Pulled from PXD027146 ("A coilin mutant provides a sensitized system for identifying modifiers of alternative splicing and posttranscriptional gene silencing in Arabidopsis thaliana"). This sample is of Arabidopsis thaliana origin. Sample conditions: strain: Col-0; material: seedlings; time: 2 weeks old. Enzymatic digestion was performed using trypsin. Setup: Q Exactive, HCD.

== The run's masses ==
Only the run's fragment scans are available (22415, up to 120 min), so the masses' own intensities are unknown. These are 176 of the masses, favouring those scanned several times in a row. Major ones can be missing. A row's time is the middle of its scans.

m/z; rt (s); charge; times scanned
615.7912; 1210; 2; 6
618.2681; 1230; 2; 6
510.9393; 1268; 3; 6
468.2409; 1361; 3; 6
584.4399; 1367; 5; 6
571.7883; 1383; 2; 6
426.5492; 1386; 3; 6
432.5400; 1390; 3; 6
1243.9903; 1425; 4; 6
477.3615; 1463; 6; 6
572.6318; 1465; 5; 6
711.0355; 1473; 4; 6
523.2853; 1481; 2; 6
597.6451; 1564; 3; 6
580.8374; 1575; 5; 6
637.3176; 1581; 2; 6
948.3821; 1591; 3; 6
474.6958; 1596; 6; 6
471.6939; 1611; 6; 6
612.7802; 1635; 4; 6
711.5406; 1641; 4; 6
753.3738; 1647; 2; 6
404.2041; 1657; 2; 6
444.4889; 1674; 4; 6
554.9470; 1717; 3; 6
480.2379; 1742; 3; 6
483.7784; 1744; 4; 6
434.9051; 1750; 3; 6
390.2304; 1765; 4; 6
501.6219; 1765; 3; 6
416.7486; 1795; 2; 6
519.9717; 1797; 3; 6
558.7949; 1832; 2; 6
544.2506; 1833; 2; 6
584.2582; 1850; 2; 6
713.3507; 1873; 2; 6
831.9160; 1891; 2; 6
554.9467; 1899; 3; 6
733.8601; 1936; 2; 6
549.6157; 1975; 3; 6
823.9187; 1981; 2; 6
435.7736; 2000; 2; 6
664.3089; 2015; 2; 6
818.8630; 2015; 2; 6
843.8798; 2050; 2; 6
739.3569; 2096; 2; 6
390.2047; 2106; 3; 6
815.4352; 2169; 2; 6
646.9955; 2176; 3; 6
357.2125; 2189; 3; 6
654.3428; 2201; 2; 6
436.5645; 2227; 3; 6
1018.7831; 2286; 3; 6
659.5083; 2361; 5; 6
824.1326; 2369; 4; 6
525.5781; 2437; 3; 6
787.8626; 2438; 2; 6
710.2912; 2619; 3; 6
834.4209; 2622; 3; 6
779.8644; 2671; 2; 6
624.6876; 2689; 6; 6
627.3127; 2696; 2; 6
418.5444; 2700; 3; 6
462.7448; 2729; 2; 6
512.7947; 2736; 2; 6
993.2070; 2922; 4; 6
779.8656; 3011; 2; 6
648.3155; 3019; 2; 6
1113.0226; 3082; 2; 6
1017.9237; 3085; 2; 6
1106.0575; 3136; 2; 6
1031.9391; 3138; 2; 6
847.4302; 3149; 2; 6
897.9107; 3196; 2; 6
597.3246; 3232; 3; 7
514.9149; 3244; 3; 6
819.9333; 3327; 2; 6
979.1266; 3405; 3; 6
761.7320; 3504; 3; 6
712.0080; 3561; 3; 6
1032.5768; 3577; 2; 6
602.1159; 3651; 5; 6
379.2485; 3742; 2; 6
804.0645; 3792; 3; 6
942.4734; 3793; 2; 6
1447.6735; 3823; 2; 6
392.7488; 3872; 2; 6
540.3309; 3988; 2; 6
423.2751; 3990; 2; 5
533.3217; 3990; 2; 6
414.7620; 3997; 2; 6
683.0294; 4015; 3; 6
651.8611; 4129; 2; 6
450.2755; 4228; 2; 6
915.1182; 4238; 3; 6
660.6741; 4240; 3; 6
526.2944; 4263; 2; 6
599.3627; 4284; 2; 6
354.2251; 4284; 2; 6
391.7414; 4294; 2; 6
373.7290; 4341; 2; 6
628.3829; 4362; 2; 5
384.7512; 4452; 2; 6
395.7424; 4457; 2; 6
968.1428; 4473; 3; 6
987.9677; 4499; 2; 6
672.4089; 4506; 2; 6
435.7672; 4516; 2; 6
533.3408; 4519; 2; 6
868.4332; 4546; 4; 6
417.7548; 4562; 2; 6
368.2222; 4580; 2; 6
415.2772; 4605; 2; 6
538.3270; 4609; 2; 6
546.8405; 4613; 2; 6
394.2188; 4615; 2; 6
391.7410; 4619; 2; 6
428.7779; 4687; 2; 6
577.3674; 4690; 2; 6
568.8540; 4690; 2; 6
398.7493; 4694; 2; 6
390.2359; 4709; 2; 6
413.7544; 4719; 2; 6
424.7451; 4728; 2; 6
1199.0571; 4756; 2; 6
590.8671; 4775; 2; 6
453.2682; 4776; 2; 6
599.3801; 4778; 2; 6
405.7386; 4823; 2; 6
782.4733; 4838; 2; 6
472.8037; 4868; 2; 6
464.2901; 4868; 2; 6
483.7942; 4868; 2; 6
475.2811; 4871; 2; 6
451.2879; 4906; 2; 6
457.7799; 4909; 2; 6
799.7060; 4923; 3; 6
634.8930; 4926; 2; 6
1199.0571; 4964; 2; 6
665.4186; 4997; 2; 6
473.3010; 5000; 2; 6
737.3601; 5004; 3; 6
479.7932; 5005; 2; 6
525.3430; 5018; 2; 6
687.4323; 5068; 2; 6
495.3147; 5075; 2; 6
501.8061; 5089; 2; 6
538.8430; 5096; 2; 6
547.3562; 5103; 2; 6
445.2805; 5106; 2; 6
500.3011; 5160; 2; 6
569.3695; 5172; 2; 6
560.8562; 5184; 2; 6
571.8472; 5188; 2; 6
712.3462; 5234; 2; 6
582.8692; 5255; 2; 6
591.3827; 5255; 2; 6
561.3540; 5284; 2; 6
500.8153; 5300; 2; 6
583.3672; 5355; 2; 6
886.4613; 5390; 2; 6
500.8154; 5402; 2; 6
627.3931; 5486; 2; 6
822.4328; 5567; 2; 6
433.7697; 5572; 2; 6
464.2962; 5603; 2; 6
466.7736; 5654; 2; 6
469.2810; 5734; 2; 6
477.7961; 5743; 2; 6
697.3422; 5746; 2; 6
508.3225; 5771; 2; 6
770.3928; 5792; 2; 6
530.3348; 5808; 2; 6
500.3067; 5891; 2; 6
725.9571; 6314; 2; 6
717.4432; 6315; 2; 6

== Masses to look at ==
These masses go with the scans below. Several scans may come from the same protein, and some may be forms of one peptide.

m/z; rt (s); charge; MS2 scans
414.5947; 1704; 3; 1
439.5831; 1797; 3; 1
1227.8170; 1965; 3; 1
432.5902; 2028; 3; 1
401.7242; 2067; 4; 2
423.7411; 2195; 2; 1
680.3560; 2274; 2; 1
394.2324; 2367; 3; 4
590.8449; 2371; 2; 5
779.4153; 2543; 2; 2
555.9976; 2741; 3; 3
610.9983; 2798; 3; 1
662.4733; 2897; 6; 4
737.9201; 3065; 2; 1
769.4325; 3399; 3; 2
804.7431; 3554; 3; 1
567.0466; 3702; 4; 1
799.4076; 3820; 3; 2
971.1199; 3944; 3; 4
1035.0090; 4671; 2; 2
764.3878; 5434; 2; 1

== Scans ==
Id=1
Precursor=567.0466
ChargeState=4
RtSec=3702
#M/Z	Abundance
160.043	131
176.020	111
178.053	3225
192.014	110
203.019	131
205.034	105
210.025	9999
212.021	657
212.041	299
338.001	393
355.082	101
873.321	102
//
Candidates:
#1 GPVIDEAALVEHLKENPMFR: 0.60
Source protein: Glycerate dehydrogenase HPR, peroxisomal (HPR, Q9C9W5), if the peptide is right
Explained peaks: nothing assigned

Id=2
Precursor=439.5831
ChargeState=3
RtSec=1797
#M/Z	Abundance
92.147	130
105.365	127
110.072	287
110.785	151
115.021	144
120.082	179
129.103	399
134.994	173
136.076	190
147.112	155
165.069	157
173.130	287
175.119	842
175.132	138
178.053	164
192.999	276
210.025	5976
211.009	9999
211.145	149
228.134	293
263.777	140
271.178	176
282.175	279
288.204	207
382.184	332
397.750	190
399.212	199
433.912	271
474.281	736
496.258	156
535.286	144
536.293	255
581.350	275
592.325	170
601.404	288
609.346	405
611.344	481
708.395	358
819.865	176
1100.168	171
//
Candidates:
#1 QNRPIPHWIR: 0.99
Source protein: Large ribosomal subunit protein eL39z/eL39x (RPL39A, P51424)
Explained peaks: y1 at 175.119; y3 at 474.281; y4 at 611.344; b5 at 609.346; y5 at 708.395; b3-17 at 382.184; Imm-H at 110.072; a5 at 581.350; parent-17(3+) at 433.912; y2 at 288.204; b3 at 399.212; y2-17 at 271.178; b5-17 at 592.325; b4 at 496.258

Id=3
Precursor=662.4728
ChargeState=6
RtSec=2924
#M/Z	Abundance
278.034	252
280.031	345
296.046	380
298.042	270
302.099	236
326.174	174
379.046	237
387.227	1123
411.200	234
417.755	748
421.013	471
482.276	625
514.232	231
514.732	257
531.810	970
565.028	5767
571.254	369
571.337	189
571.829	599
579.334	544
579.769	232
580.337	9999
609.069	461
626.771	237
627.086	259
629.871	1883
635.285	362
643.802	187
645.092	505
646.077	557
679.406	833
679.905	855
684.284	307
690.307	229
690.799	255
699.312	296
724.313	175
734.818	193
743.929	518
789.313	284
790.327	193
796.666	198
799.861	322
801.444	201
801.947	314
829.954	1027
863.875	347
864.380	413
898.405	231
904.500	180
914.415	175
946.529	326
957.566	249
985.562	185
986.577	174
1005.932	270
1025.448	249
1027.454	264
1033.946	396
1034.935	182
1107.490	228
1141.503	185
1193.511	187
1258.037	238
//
Candidates:
#1 GQTGGDVNVEMDAAPGVDLSRILN(deam)EMRDQYEQMAEK with an M+2 precursor: 0.15
#2 GQTGGDVN(deam)VEMDAAPGVDLSRILNEMRDQYEQMAEK with an M+2 precursor: 0.10
#3 GQTGGDVNVEMDAAPGVDLSRILNEMRDQ(deam)YEQMAEK with an M+2 precursor: 0.10
Source protein: Keratin, type I cytoskeletal 16 (KRT16, P08779, Homo sapiens) (or a close relative), a common contaminant, if the peptide is right
Explained peaks (top candidate): y9(2+) at 571.254; y7 at 898.405; y9 at 1141.503

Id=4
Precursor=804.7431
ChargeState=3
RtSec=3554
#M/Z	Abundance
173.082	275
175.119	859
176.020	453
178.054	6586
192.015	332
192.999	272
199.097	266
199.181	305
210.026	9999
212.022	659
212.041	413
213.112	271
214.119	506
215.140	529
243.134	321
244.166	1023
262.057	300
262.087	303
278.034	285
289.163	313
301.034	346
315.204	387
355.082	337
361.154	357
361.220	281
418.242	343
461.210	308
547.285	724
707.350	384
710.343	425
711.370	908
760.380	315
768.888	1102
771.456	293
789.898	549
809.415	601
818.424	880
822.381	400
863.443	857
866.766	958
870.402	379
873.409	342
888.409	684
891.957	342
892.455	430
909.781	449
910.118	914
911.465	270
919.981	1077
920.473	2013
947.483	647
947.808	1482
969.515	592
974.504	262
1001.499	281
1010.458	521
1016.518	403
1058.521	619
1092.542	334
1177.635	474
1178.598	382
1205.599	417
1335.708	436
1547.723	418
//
Candidates:
#1 VNNM(ox)VLFDQGTYDKLLTEAPK: 0.90
Source protein: Small ribosomal subunit protein eS25y (RPS25B, Q9SIK2)
Explained peaks: y16(2+) at 919.981; y2 at 244.166; y15(2+) at 863.443; y17(2+) at 969.515; y14(2+) at 789.898; b2 at 214.119; y10 at 1177.635; y12 at 1335.708; y3 at 315.204; y7 at 771.456; y16-17(2+) at 911.465

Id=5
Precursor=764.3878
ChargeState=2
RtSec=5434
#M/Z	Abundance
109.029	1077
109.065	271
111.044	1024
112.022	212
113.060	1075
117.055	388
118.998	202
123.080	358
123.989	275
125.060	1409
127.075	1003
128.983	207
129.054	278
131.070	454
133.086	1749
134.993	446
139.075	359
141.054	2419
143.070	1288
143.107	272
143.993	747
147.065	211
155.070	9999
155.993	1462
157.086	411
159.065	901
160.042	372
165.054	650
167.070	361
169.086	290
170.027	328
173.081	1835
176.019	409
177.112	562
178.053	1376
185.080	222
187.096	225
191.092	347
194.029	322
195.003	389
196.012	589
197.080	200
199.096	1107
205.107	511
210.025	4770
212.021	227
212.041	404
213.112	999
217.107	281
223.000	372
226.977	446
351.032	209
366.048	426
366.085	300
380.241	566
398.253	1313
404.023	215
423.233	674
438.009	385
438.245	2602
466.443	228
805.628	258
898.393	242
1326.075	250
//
Candidates: none found

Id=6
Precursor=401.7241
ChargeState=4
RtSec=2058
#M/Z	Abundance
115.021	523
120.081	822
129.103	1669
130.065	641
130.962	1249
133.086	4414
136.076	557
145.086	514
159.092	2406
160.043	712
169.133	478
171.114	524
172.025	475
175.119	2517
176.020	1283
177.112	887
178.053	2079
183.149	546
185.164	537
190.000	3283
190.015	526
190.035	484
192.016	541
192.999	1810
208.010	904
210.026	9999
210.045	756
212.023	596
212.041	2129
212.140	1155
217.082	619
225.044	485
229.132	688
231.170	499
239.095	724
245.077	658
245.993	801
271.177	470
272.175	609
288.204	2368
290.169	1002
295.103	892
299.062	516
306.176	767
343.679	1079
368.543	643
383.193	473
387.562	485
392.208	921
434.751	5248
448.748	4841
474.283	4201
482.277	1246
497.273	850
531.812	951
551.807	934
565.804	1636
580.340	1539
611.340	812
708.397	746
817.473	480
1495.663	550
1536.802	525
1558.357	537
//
Compared with scan 2, the neutral mass is about 287.14 Da heavier. The peaks in common include scan 2's y1, y2, y3, y4 and y5.
Candidates:
#1 MRQNRPIPHWIR: 0.99
Source protein: Large ribosomal subunit protein eL39z/eL39x (RPL39A, P51424)
Explained peaks: b7(2+) at 448.748; y3 at 474.283; y1 at 175.119; Imm-W at 159.092; y2 at 288.204; b9(2+) at 565.804; b5(2+) at 343.679; b6(2+) at 392.208; b8(2+) at 497.273; y4 at 611.340; y4(2+) at 306.176; y5 at 708.397; y3-17(2+) at 229.132; y2-17 at 271.177

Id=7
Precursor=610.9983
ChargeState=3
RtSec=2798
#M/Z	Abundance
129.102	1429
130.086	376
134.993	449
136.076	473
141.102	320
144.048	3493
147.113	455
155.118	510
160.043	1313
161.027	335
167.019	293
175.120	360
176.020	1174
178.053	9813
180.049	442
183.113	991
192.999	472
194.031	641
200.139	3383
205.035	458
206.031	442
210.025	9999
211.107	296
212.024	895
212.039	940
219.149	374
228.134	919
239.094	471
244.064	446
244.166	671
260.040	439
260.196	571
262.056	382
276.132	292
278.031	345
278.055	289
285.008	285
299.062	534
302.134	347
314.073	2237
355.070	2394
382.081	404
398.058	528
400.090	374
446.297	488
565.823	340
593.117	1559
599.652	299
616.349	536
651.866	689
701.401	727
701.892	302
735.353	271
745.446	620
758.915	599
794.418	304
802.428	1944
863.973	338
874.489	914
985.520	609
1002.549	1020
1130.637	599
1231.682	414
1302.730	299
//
Candidates:
#1 NLSDSAILPQC(cam)LKLMK: 0.90
Source protein: Uncharacterized protein (C24_LOCUS22753, A0A5S9Y5Z2)
Explained peaks: a2 at 200.139; y14(2+) at 802.428; y1-18 at 129.102; b2 at 228.134; y12(2+) at 701.401; y13(2+) at 758.915; y9 at 1130.637; y1 at 147.113; y1-17 at 130.086; y9(2+) at 565.823; b2-17 at 211.107

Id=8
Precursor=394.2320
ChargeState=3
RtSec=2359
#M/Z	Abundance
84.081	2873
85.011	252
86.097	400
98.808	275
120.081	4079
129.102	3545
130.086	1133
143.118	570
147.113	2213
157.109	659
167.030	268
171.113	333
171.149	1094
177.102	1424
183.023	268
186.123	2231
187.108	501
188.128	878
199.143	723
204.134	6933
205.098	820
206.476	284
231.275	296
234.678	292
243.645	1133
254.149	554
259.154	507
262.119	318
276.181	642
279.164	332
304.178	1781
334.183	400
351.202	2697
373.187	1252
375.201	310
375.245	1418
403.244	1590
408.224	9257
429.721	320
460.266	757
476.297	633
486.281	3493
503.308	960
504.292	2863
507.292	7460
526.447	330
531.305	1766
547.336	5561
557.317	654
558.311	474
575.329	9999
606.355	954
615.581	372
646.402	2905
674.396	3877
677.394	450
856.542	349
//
Candidates:
#1 RFVTAVVGFGK: 0.99
Source protein: Small ribosomal subunit protein eS30z/eS30y/eS30x (RPS30A, P49689)
Explained peaks: b5 at 575.329; y4 at 408.224; y5 at 507.292; y2 at 204.134; a5 at 547.336; Imm-F at 120.081; b6 at 674.396; y1-18 at 129.102; b4-18 at 486.281; a6 at 646.402; Imm-K-17 at 84.081; b4 at 504.292; y3 at 351.202; y2-18 at 186.123; y1 at 147.113; b2 at 304.178; b3 at 403.244; int(GF-28) at 177.102; a3 at 375.245; y1-17 at 130.086; b4-18(2+) at 243.645; int(VV-28) at 171.149; y6 at 606.355; int(GF) at 205.098; int(VV) at 199.143; b5-18 at 557.317; a2 at 276.181; a4 at 476.297; int(AV-28) at 143.118; y5(2+) at 254.149; y2-17 at 187.108; y7 at 677.394; int(AV) at 171.113; b5-18(2+) at 279.164; int(GFG) at 262.119

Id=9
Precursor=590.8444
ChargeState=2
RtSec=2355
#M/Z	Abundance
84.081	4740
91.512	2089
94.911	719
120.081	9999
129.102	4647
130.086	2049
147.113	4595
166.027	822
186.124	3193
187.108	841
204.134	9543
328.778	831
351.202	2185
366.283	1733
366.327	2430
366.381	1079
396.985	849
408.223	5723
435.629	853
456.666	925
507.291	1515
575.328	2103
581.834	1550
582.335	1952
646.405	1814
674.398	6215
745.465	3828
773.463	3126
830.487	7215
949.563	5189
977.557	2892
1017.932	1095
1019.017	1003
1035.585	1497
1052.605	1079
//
The same neutral mass as scan 8, in a different charge state and at about the same time. Shared peaks include that scan's b5, b6, y1, y2, y3, y4 and y5.
Candidates:
#1 RFVTAVVGFGK: 0.99
Source protein: Small ribosomal subunit protein eS30z/eS30y/eS30x (RPS30A, P49689)
Explained peaks: Imm-F at 120.081; y2 at 204.134; b8 at 830.487; b6 at 674.398; y4 at 408.223; a9 at 949.563; Imm-K-17 at 84.081; y1-18 at 129.102; y1 at 147.113; y2-18 at 186.124; b7 at 773.463; b9 at 977.557; y3 at 351.202; b5 at 575.328; y1-17 at 130.086; parent-17(2+) at 582.335; a6 at 646.405; parent-18(2+) at 581.834; y5 at 507.291; y2-17 at 187.108

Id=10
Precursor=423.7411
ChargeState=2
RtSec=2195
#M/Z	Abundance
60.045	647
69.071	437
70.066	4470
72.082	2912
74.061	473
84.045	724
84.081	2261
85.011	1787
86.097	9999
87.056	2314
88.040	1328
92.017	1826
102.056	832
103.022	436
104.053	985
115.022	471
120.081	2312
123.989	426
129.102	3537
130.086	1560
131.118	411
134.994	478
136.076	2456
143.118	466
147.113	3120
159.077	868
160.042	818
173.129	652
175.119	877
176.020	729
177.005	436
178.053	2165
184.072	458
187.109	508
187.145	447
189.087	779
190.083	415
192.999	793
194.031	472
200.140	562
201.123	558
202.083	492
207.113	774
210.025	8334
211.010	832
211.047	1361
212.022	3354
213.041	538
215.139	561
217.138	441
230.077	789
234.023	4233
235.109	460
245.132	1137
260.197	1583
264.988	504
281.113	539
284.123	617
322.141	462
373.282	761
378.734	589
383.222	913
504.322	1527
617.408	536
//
Candidates:
#1 NLDMILK: 0.70
#2 MINDILK: 0.20
The evidence is split between these peptides.
Source protein: UDP-glycosyltransferase 90A1 (UGT90A1, Q9ZVX4), if the peptide is right
Explained peaks (top candidate): Imm-L/I at 86.097; y1-18 at 129.102; y1 at 147.113; a1 at 87.056; Imm-K-17 at 84.081; y2 at 260.197; y1-17 at 130.086; y4 at 504.322; Imm-D at 88.040; Imm-M at 104.053; y3 at 373.282; a2 at 200.140

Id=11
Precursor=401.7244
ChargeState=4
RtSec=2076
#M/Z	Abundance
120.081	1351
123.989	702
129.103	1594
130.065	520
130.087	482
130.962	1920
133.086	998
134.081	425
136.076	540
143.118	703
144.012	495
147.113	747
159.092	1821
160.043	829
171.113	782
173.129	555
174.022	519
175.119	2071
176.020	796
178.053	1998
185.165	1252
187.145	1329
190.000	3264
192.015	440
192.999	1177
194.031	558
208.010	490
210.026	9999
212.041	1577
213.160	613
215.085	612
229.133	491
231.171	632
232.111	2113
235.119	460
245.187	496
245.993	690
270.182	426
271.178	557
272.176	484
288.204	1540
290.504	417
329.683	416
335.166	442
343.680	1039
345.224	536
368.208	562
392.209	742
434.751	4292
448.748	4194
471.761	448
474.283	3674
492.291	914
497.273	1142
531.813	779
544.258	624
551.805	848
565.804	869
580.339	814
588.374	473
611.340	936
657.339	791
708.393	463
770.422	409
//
Same precursor as scan 6 and at about the same time. Recurring here: scan 6's b7(2+), b8(2+), b9(2+), y1, y2, y3, y4 and y5.
Candidates:
#1 MRQNRPIPHWIR: 0.99
Source protein: Large ribosomal subunit protein eL39z/eL39x (RPL39A, P51424)
Explained peaks: b7(2+) at 448.748; y3 at 474.283; y1 at 175.119; Imm-W at 159.092; y2 at 288.204; b8(2+) at 497.273; b5(2+) at 343.680; y4 at 611.340; b9(2+) at 565.804; b6(2+) at 392.209; y2-17 at 271.178; y3-17(2+) at 229.133; y5 at 708.393; b5-17(2+) at 335.166

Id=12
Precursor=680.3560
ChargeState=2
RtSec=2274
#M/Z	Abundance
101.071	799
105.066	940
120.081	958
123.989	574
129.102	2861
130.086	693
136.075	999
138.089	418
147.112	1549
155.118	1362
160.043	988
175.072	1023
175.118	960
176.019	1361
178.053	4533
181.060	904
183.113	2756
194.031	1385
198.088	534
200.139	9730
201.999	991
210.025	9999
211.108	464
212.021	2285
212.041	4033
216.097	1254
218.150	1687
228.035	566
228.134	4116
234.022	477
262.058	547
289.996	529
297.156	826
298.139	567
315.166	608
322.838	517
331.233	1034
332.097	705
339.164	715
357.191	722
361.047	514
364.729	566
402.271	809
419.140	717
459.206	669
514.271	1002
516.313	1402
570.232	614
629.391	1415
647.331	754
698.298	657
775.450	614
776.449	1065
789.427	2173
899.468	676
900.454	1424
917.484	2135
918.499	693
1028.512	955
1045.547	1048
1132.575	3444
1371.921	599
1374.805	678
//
Candidates:
#1 NLSQQC(cam)LNALAK: 0.99
Source protein: Transketolase-1, chloroplastic (TKL-1, Q8RWV0) (or a close relative)
Explained peaks: a2 at 200.139; b2 at 228.134; y10 at 1132.575; y1-18 at 129.102; y7 at 789.427; y8 at 917.484; y2 at 218.150; y1 at 147.112; y8-17 at 900.454; y6 at 629.391; y5 at 516.313; y9 at 1045.547; y3 at 331.233; y9-17 at 1028.512; b3-18 at 297.156; y4 at 402.271; Imm-Q at 101.071; y1-17 at 130.086; b3 at 315.166; b3-17 at 298.139; b2-17 at 211.108

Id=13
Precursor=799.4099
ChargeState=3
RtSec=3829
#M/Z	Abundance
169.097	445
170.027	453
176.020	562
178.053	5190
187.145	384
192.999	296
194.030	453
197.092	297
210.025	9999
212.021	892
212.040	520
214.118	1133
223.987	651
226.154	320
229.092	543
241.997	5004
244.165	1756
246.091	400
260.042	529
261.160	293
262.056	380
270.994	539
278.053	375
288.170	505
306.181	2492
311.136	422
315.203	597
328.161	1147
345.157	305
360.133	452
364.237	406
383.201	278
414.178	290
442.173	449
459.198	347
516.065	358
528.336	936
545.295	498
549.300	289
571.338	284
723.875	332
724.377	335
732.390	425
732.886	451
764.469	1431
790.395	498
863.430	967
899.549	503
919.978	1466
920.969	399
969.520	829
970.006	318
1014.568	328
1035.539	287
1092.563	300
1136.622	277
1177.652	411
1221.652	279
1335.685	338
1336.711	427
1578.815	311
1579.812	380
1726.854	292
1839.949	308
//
Against scan 4, the neutral mass is about 16.00 Da lighter. Shared peaks include scan 4's b2, y2, y3, y10, y15(2+), y16(2+) and y17(2+).
Candidates:
#1 VNNMVLFDQGTYDKLLTEAPK: 0.99
Source protein: Small ribosomal subunit protein eS25y (RPS25B, Q9SIK2)
Explained peaks: y2 at 244.165; y16(2+) at 919.978; b3 at 328.161; b2 at 214.118; y15(2+) at 863.430; y17(2+) at 969.520; y3 at 315.203; y8 at 899.549; y5 at 545.295; int(NNM) at 360.133; y13(2+)+i at 732.886; b4-17 at 442.173; y13(2+) at 732.390; b3-17 at 311.136; y10 at 1177.652; y14+i at 1579.812; b4 at 459.198; y13-17(2+)+i at 724.377; y13-17(2+) at 723.875; y9 at 1014.568; y2-18 at 226.154; y14 at 1578.815; int(NMV) at 345.157; b2-17 at 197.092

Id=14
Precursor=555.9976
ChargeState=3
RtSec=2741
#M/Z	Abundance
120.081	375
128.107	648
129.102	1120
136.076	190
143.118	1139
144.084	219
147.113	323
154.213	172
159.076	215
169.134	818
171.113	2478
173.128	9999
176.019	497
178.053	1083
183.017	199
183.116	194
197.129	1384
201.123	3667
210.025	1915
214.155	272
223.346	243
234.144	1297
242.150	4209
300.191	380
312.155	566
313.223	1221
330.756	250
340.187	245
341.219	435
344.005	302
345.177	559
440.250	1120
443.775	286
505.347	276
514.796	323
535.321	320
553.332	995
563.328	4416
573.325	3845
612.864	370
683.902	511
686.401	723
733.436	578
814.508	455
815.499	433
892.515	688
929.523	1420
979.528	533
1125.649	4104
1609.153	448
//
Candidates:
#1 TVVAAVPVDKLPLESK: 0.99
Source protein: Large ribosomal subunit protein cL37 (PSRP5, Q9LER7)
Explained peaks: a2 at 173.128; y10(2+) at 563.328; int(VAA) at 242.150; y10 at 1125.649; y5 at 573.325; b2 at 201.123; int(VA) at 171.113; y8 at 929.523; int(VP) at 197.129; y2 at 234.144; int(VA-28) at 143.118; y1-18 at 129.102; int(PVDK) at 440.250; int(PVDKL) at 553.332; int(VP-28) at 169.134; y6 at 686.401; y14(2+) at 733.436; int(PVD) at 312.155; y3-18 at 345.177; y13(2+) at 683.902; y7 at 814.508; int(VVAA) at 341.219; b3 at 300.191; y11(2+) at 612.864; y1 at 147.113; y9(2+) at 514.796; int(PLE) at 340.187; b2-18 at 183.116

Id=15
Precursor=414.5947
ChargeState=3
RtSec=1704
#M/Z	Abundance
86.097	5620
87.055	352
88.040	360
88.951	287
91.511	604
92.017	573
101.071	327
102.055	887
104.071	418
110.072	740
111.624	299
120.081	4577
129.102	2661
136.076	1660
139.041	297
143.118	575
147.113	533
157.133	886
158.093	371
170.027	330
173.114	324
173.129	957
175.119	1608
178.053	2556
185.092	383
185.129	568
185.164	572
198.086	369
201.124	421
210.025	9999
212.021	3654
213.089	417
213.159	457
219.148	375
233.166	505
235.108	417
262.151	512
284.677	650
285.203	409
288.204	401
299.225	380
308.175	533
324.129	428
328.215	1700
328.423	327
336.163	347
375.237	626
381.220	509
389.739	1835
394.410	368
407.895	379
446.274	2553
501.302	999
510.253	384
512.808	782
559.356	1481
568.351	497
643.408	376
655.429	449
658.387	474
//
Candidates:
#1 RKTPSILALSR: 0.90
Source protein: Transketolase-1, chloroplastic (TKL-1, Q8RWV0)
Explained peaks: Imm-L/I at 86.097; y4 at 446.274; y6-17(2+) at 328.215; y1 at 175.119; y5 at 559.356; y3 at 375.237; y2 at 262.151; b2 at 285.203; y1-17 at 158.093

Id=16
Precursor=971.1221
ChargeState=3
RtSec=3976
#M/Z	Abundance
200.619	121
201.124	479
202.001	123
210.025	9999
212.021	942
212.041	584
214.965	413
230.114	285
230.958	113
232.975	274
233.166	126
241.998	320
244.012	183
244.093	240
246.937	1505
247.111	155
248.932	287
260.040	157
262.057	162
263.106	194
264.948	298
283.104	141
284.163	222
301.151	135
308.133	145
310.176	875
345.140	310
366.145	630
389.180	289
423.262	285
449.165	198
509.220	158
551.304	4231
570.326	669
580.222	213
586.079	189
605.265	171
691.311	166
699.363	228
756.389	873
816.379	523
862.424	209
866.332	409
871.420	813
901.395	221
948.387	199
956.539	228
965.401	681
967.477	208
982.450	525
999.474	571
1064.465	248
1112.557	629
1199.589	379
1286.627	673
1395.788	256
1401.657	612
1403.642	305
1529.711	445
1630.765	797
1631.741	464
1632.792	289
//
Candidates: no confident match

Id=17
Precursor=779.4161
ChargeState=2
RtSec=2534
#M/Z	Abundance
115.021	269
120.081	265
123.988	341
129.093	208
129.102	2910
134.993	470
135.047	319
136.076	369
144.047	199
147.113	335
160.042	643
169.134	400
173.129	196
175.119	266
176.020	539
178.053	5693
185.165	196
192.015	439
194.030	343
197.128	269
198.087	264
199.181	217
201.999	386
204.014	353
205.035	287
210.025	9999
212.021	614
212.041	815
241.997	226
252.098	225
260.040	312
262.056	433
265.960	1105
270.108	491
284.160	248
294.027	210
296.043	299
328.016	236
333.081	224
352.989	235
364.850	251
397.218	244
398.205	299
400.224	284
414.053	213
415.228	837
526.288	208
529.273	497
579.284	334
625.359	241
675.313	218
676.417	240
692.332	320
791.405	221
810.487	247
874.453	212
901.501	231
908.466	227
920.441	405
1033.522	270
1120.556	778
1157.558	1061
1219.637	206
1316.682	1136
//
Candidates:
#1 (ac)-AKPVSIEVYNPNGK: 0.90
Source protein: Glycerate dehydrogenase HPR, peroxisomal (HPR, Q9C9W5)
Explained peaks: y1-18 at 129.102; y12 at 1316.682; y4 at 415.228; y10 at 1120.556; y5 at 529.273; y8 at 920.441; Imm-Y at 136.076; y1 at 147.113; y6 at 692.332; y4-17 at 398.205; y9 at 1033.522; y4-18 at 397.218; y7 at 791.405; y6-17 at 675.313; y11 at 1219.637

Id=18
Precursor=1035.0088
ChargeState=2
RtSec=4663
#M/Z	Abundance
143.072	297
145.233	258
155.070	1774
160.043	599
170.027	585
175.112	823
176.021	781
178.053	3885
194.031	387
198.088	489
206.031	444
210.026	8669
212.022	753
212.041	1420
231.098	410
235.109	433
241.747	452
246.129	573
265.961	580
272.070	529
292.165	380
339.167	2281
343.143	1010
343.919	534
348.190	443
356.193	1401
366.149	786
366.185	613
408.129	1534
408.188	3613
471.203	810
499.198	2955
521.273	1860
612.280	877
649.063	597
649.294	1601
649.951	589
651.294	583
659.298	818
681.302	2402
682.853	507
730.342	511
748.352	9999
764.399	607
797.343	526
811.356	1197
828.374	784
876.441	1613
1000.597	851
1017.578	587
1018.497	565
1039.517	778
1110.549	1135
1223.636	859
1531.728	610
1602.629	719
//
Candidates:
#1 (pyro)-QVQC(cam)ISFIAYKPPSFTEA: 0.99
Source protein: Ribulose bisphosphate carboxylase small subunit 2B, chloroplastic (RBCS-2B, P10797) (or a close relative)
Explained peaks: y7 at 748.352; b4 at 499.198; b6-18 at 681.302; b3 at 339.167; y8 at 876.441; y10 at 1110.549; b5 at 612.280; y11 at 1223.636; a4 at 471.203; b7-18 at 828.374; y9 at 1039.517; y6 at 651.294; y7-18 at 730.342; int(ISF) at 348.190

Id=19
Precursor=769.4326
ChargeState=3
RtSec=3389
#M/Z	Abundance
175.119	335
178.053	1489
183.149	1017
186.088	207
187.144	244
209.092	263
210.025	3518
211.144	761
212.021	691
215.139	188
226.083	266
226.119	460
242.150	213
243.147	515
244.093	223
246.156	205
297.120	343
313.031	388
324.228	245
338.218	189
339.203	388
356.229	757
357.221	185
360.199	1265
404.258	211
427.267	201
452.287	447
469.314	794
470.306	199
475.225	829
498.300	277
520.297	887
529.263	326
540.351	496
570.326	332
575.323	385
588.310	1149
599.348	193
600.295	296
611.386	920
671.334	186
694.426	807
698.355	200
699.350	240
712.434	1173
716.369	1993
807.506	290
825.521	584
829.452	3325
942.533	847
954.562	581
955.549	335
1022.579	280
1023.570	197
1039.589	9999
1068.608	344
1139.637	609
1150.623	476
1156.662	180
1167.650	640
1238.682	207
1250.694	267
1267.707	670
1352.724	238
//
Candidates:
#1 NKIIAATIENAQPILQIDNAR: 0.99
Source protein: Keratin, type I cytoskeletal 16 (KRT16, P08779, Homo sapiens) (or a close relative), a common contaminant
Explained peaks: y9 at 1039.589; y7 at 829.452; y6 at 716.369; y3 at 360.199; b7 at 712.434; y5 at 588.310; int(PI-28) at 183.149; b6 at 611.386; y9(2+) at 520.297; y8 at 942.533; y4 at 475.225; b7-18 at 694.426; b4 at 469.314; int(PI) at 211.144; b3 at 356.229; b12 at 1267.707; y10 at 1167.650; b11 at 1139.637; b8 at 825.521; b9 at 954.562; b2 at 243.147; b5 at 540.351; y10-17 at 1150.623; b2-17 at 226.119; b4-17 at 452.287; b3-17 at 339.203; y10-18(2+) at 575.323; b10 at 1068.608; y1 at 175.119; b11(2+) at 570.326; b8-18 at 807.506; int(EN-18) at 226.083; int(PIL) at 324.228; int(TI-28) at 187.144; y6-17 at 699.350; y12 at 1352.724; int(EN) at 244.093; int(LQ) at 242.150; b8-18(2+) at 404.258; int(NA) at 186.088; y11 at 1238.682; y2 at 246.156; y6-18 at 698.355; y19-18(2+) at 1023.570; b3-18 at 338.218; int(TI) at 215.139

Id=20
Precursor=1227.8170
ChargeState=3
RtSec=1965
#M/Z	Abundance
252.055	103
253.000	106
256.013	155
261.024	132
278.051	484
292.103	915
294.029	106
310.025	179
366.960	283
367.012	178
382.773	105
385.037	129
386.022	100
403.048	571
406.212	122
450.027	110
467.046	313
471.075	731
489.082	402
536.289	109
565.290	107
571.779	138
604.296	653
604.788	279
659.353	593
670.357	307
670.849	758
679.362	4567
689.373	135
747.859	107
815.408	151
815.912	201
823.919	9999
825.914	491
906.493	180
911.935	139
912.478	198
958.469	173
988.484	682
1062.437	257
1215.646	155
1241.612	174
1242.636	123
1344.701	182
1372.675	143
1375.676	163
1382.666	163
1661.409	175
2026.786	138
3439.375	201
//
Candidates: unassigned

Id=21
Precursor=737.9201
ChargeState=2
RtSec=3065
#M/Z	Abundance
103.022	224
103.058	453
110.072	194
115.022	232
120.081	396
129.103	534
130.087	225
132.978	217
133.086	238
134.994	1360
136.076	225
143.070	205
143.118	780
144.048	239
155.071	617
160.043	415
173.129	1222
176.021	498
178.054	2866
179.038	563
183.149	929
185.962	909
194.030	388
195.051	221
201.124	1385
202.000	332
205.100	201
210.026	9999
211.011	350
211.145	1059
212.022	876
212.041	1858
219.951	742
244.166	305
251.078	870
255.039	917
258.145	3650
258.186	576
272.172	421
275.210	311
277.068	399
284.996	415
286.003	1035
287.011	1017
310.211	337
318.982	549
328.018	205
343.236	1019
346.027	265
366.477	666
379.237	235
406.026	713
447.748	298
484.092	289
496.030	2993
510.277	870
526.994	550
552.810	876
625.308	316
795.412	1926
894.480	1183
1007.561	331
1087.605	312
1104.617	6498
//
Candidates:
#1 SLGIPLVGLDTHPR: 0.99
Source protein: Probable ribose-5-phosphate isomerase 3, chloroplastic (RPI3, Q9S726)
Explained peaks: y10 at 1104.617; b3 at 258.145; y7 at 795.412; b2 at 201.124; a2 at 173.129; y8 at 894.480; y10(2+) at 552.810; y4 at 510.277; y2 at 272.172; int(PLV) at 310.211; y9 at 1007.561; y5 at 625.308; y8(2+) at 447.748; Imm-H at 110.072

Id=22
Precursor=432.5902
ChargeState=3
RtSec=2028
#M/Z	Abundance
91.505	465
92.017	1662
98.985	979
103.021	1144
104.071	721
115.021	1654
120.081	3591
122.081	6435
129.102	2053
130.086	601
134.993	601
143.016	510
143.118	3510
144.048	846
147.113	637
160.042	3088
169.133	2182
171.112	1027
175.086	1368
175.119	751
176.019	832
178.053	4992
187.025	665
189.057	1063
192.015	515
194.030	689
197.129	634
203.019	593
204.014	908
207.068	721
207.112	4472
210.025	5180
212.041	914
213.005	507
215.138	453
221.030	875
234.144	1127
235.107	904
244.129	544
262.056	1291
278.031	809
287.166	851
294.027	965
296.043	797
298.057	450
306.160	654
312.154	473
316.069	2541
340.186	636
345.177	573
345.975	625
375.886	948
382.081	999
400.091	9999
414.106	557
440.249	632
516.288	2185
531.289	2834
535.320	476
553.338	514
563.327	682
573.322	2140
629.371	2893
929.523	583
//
Compared with scan 14, this peptide measures about 370.22 Da lighter. Shared peaks include scan 14's y1, y2, y5, y8 and y10(2+).
Candidates:
#1 AVPVDKLPLESK: 0.80
Source protein: Large ribosomal subunit protein cL37 (PSRP5, Q9LER7), if the peptide is right
Explained peaks: a2 at 143.118; y5 at 573.322; y1-18 at 129.102; y2 at 234.144; b2 at 171.112; y10(3+) at 375.886; y5(2+) at 287.166; y10(2+) at 563.327; y1 at 147.113; y1-17 at 130.086; y8 at 929.523; y3-18 at 345.177

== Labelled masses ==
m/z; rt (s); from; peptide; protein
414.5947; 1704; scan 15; RKTPSILALSR; TKL-1
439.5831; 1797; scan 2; QNRPIPHWIR; RPL39A
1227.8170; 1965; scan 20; unknown; -
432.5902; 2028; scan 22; AVPVDKLPLESK (uncertain); PSRP5, if the peptide is right
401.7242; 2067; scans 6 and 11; MRQNRPIPHWIR; RPL39A
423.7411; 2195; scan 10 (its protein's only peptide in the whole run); NLDMILK (uncertain); UGT90A1, if the peptide is right (rests on one peptide)
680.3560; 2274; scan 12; NLSQQC(cam)LNALAK; TKL-1 (or a close relative)
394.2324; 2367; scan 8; RFVTAVVGFGK; RPS30A
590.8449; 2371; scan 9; RFVTAVVGFGK; RPS30A
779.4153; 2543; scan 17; (ac)-AKPVSIEVYNPNGK; HPR
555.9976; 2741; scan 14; TVVAAVPVDKLPLESK; PSRP5
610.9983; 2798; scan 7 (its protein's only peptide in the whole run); NLSDSAILPQC(cam)LKLMK; Uncharacterized protein (A0A5S9Y5Z2) (rests on one peptide)
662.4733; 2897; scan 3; GQTGGDVNVEMDAAPGVDLSRILN(deam)EMRDQYEQMAEK with an M+2 precursor (only a guess); KRT16 of Homo sapiens (or a close relative), a contaminant, if the peptide is right
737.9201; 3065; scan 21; SLGIPLVGLDTHPR; RPI3
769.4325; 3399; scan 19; NKIIAATIENAQPILQIDNAR; KRT16 of Homo sapiens (or a close relative), a contaminant
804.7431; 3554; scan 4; VNNM(ox)VLFDQGTYDKLLTEAPK; RPS25B
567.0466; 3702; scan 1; GPVIDEAALVEHLKENPMFR (uncertain); HPR, if the peptide is right
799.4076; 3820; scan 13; VNNMVLFDQGTYDKLLTEAPK; RPS25B
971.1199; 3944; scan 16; unknown; -
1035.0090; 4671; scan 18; (pyro)-QVQC(cam)ISFIAYKPPSFTEA; RBCS-2B (or a close relative)
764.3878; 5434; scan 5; unknown; -

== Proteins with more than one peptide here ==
- Scans 2, 6 and 11: 2 peptides of Large ribosomal subunit protein eL39z/eL39x (RPL39A, P51424). These scans cover residues 17-28 of its 51 residues.
- Scans 12 and 15: 2 peptides of Transketolase-1, chloroplastic (TKL-1, Q8RWV0). These scans cover residues 435-446 and 588-598 of its 741 residues. 1 of the peptides could also come from a close relative.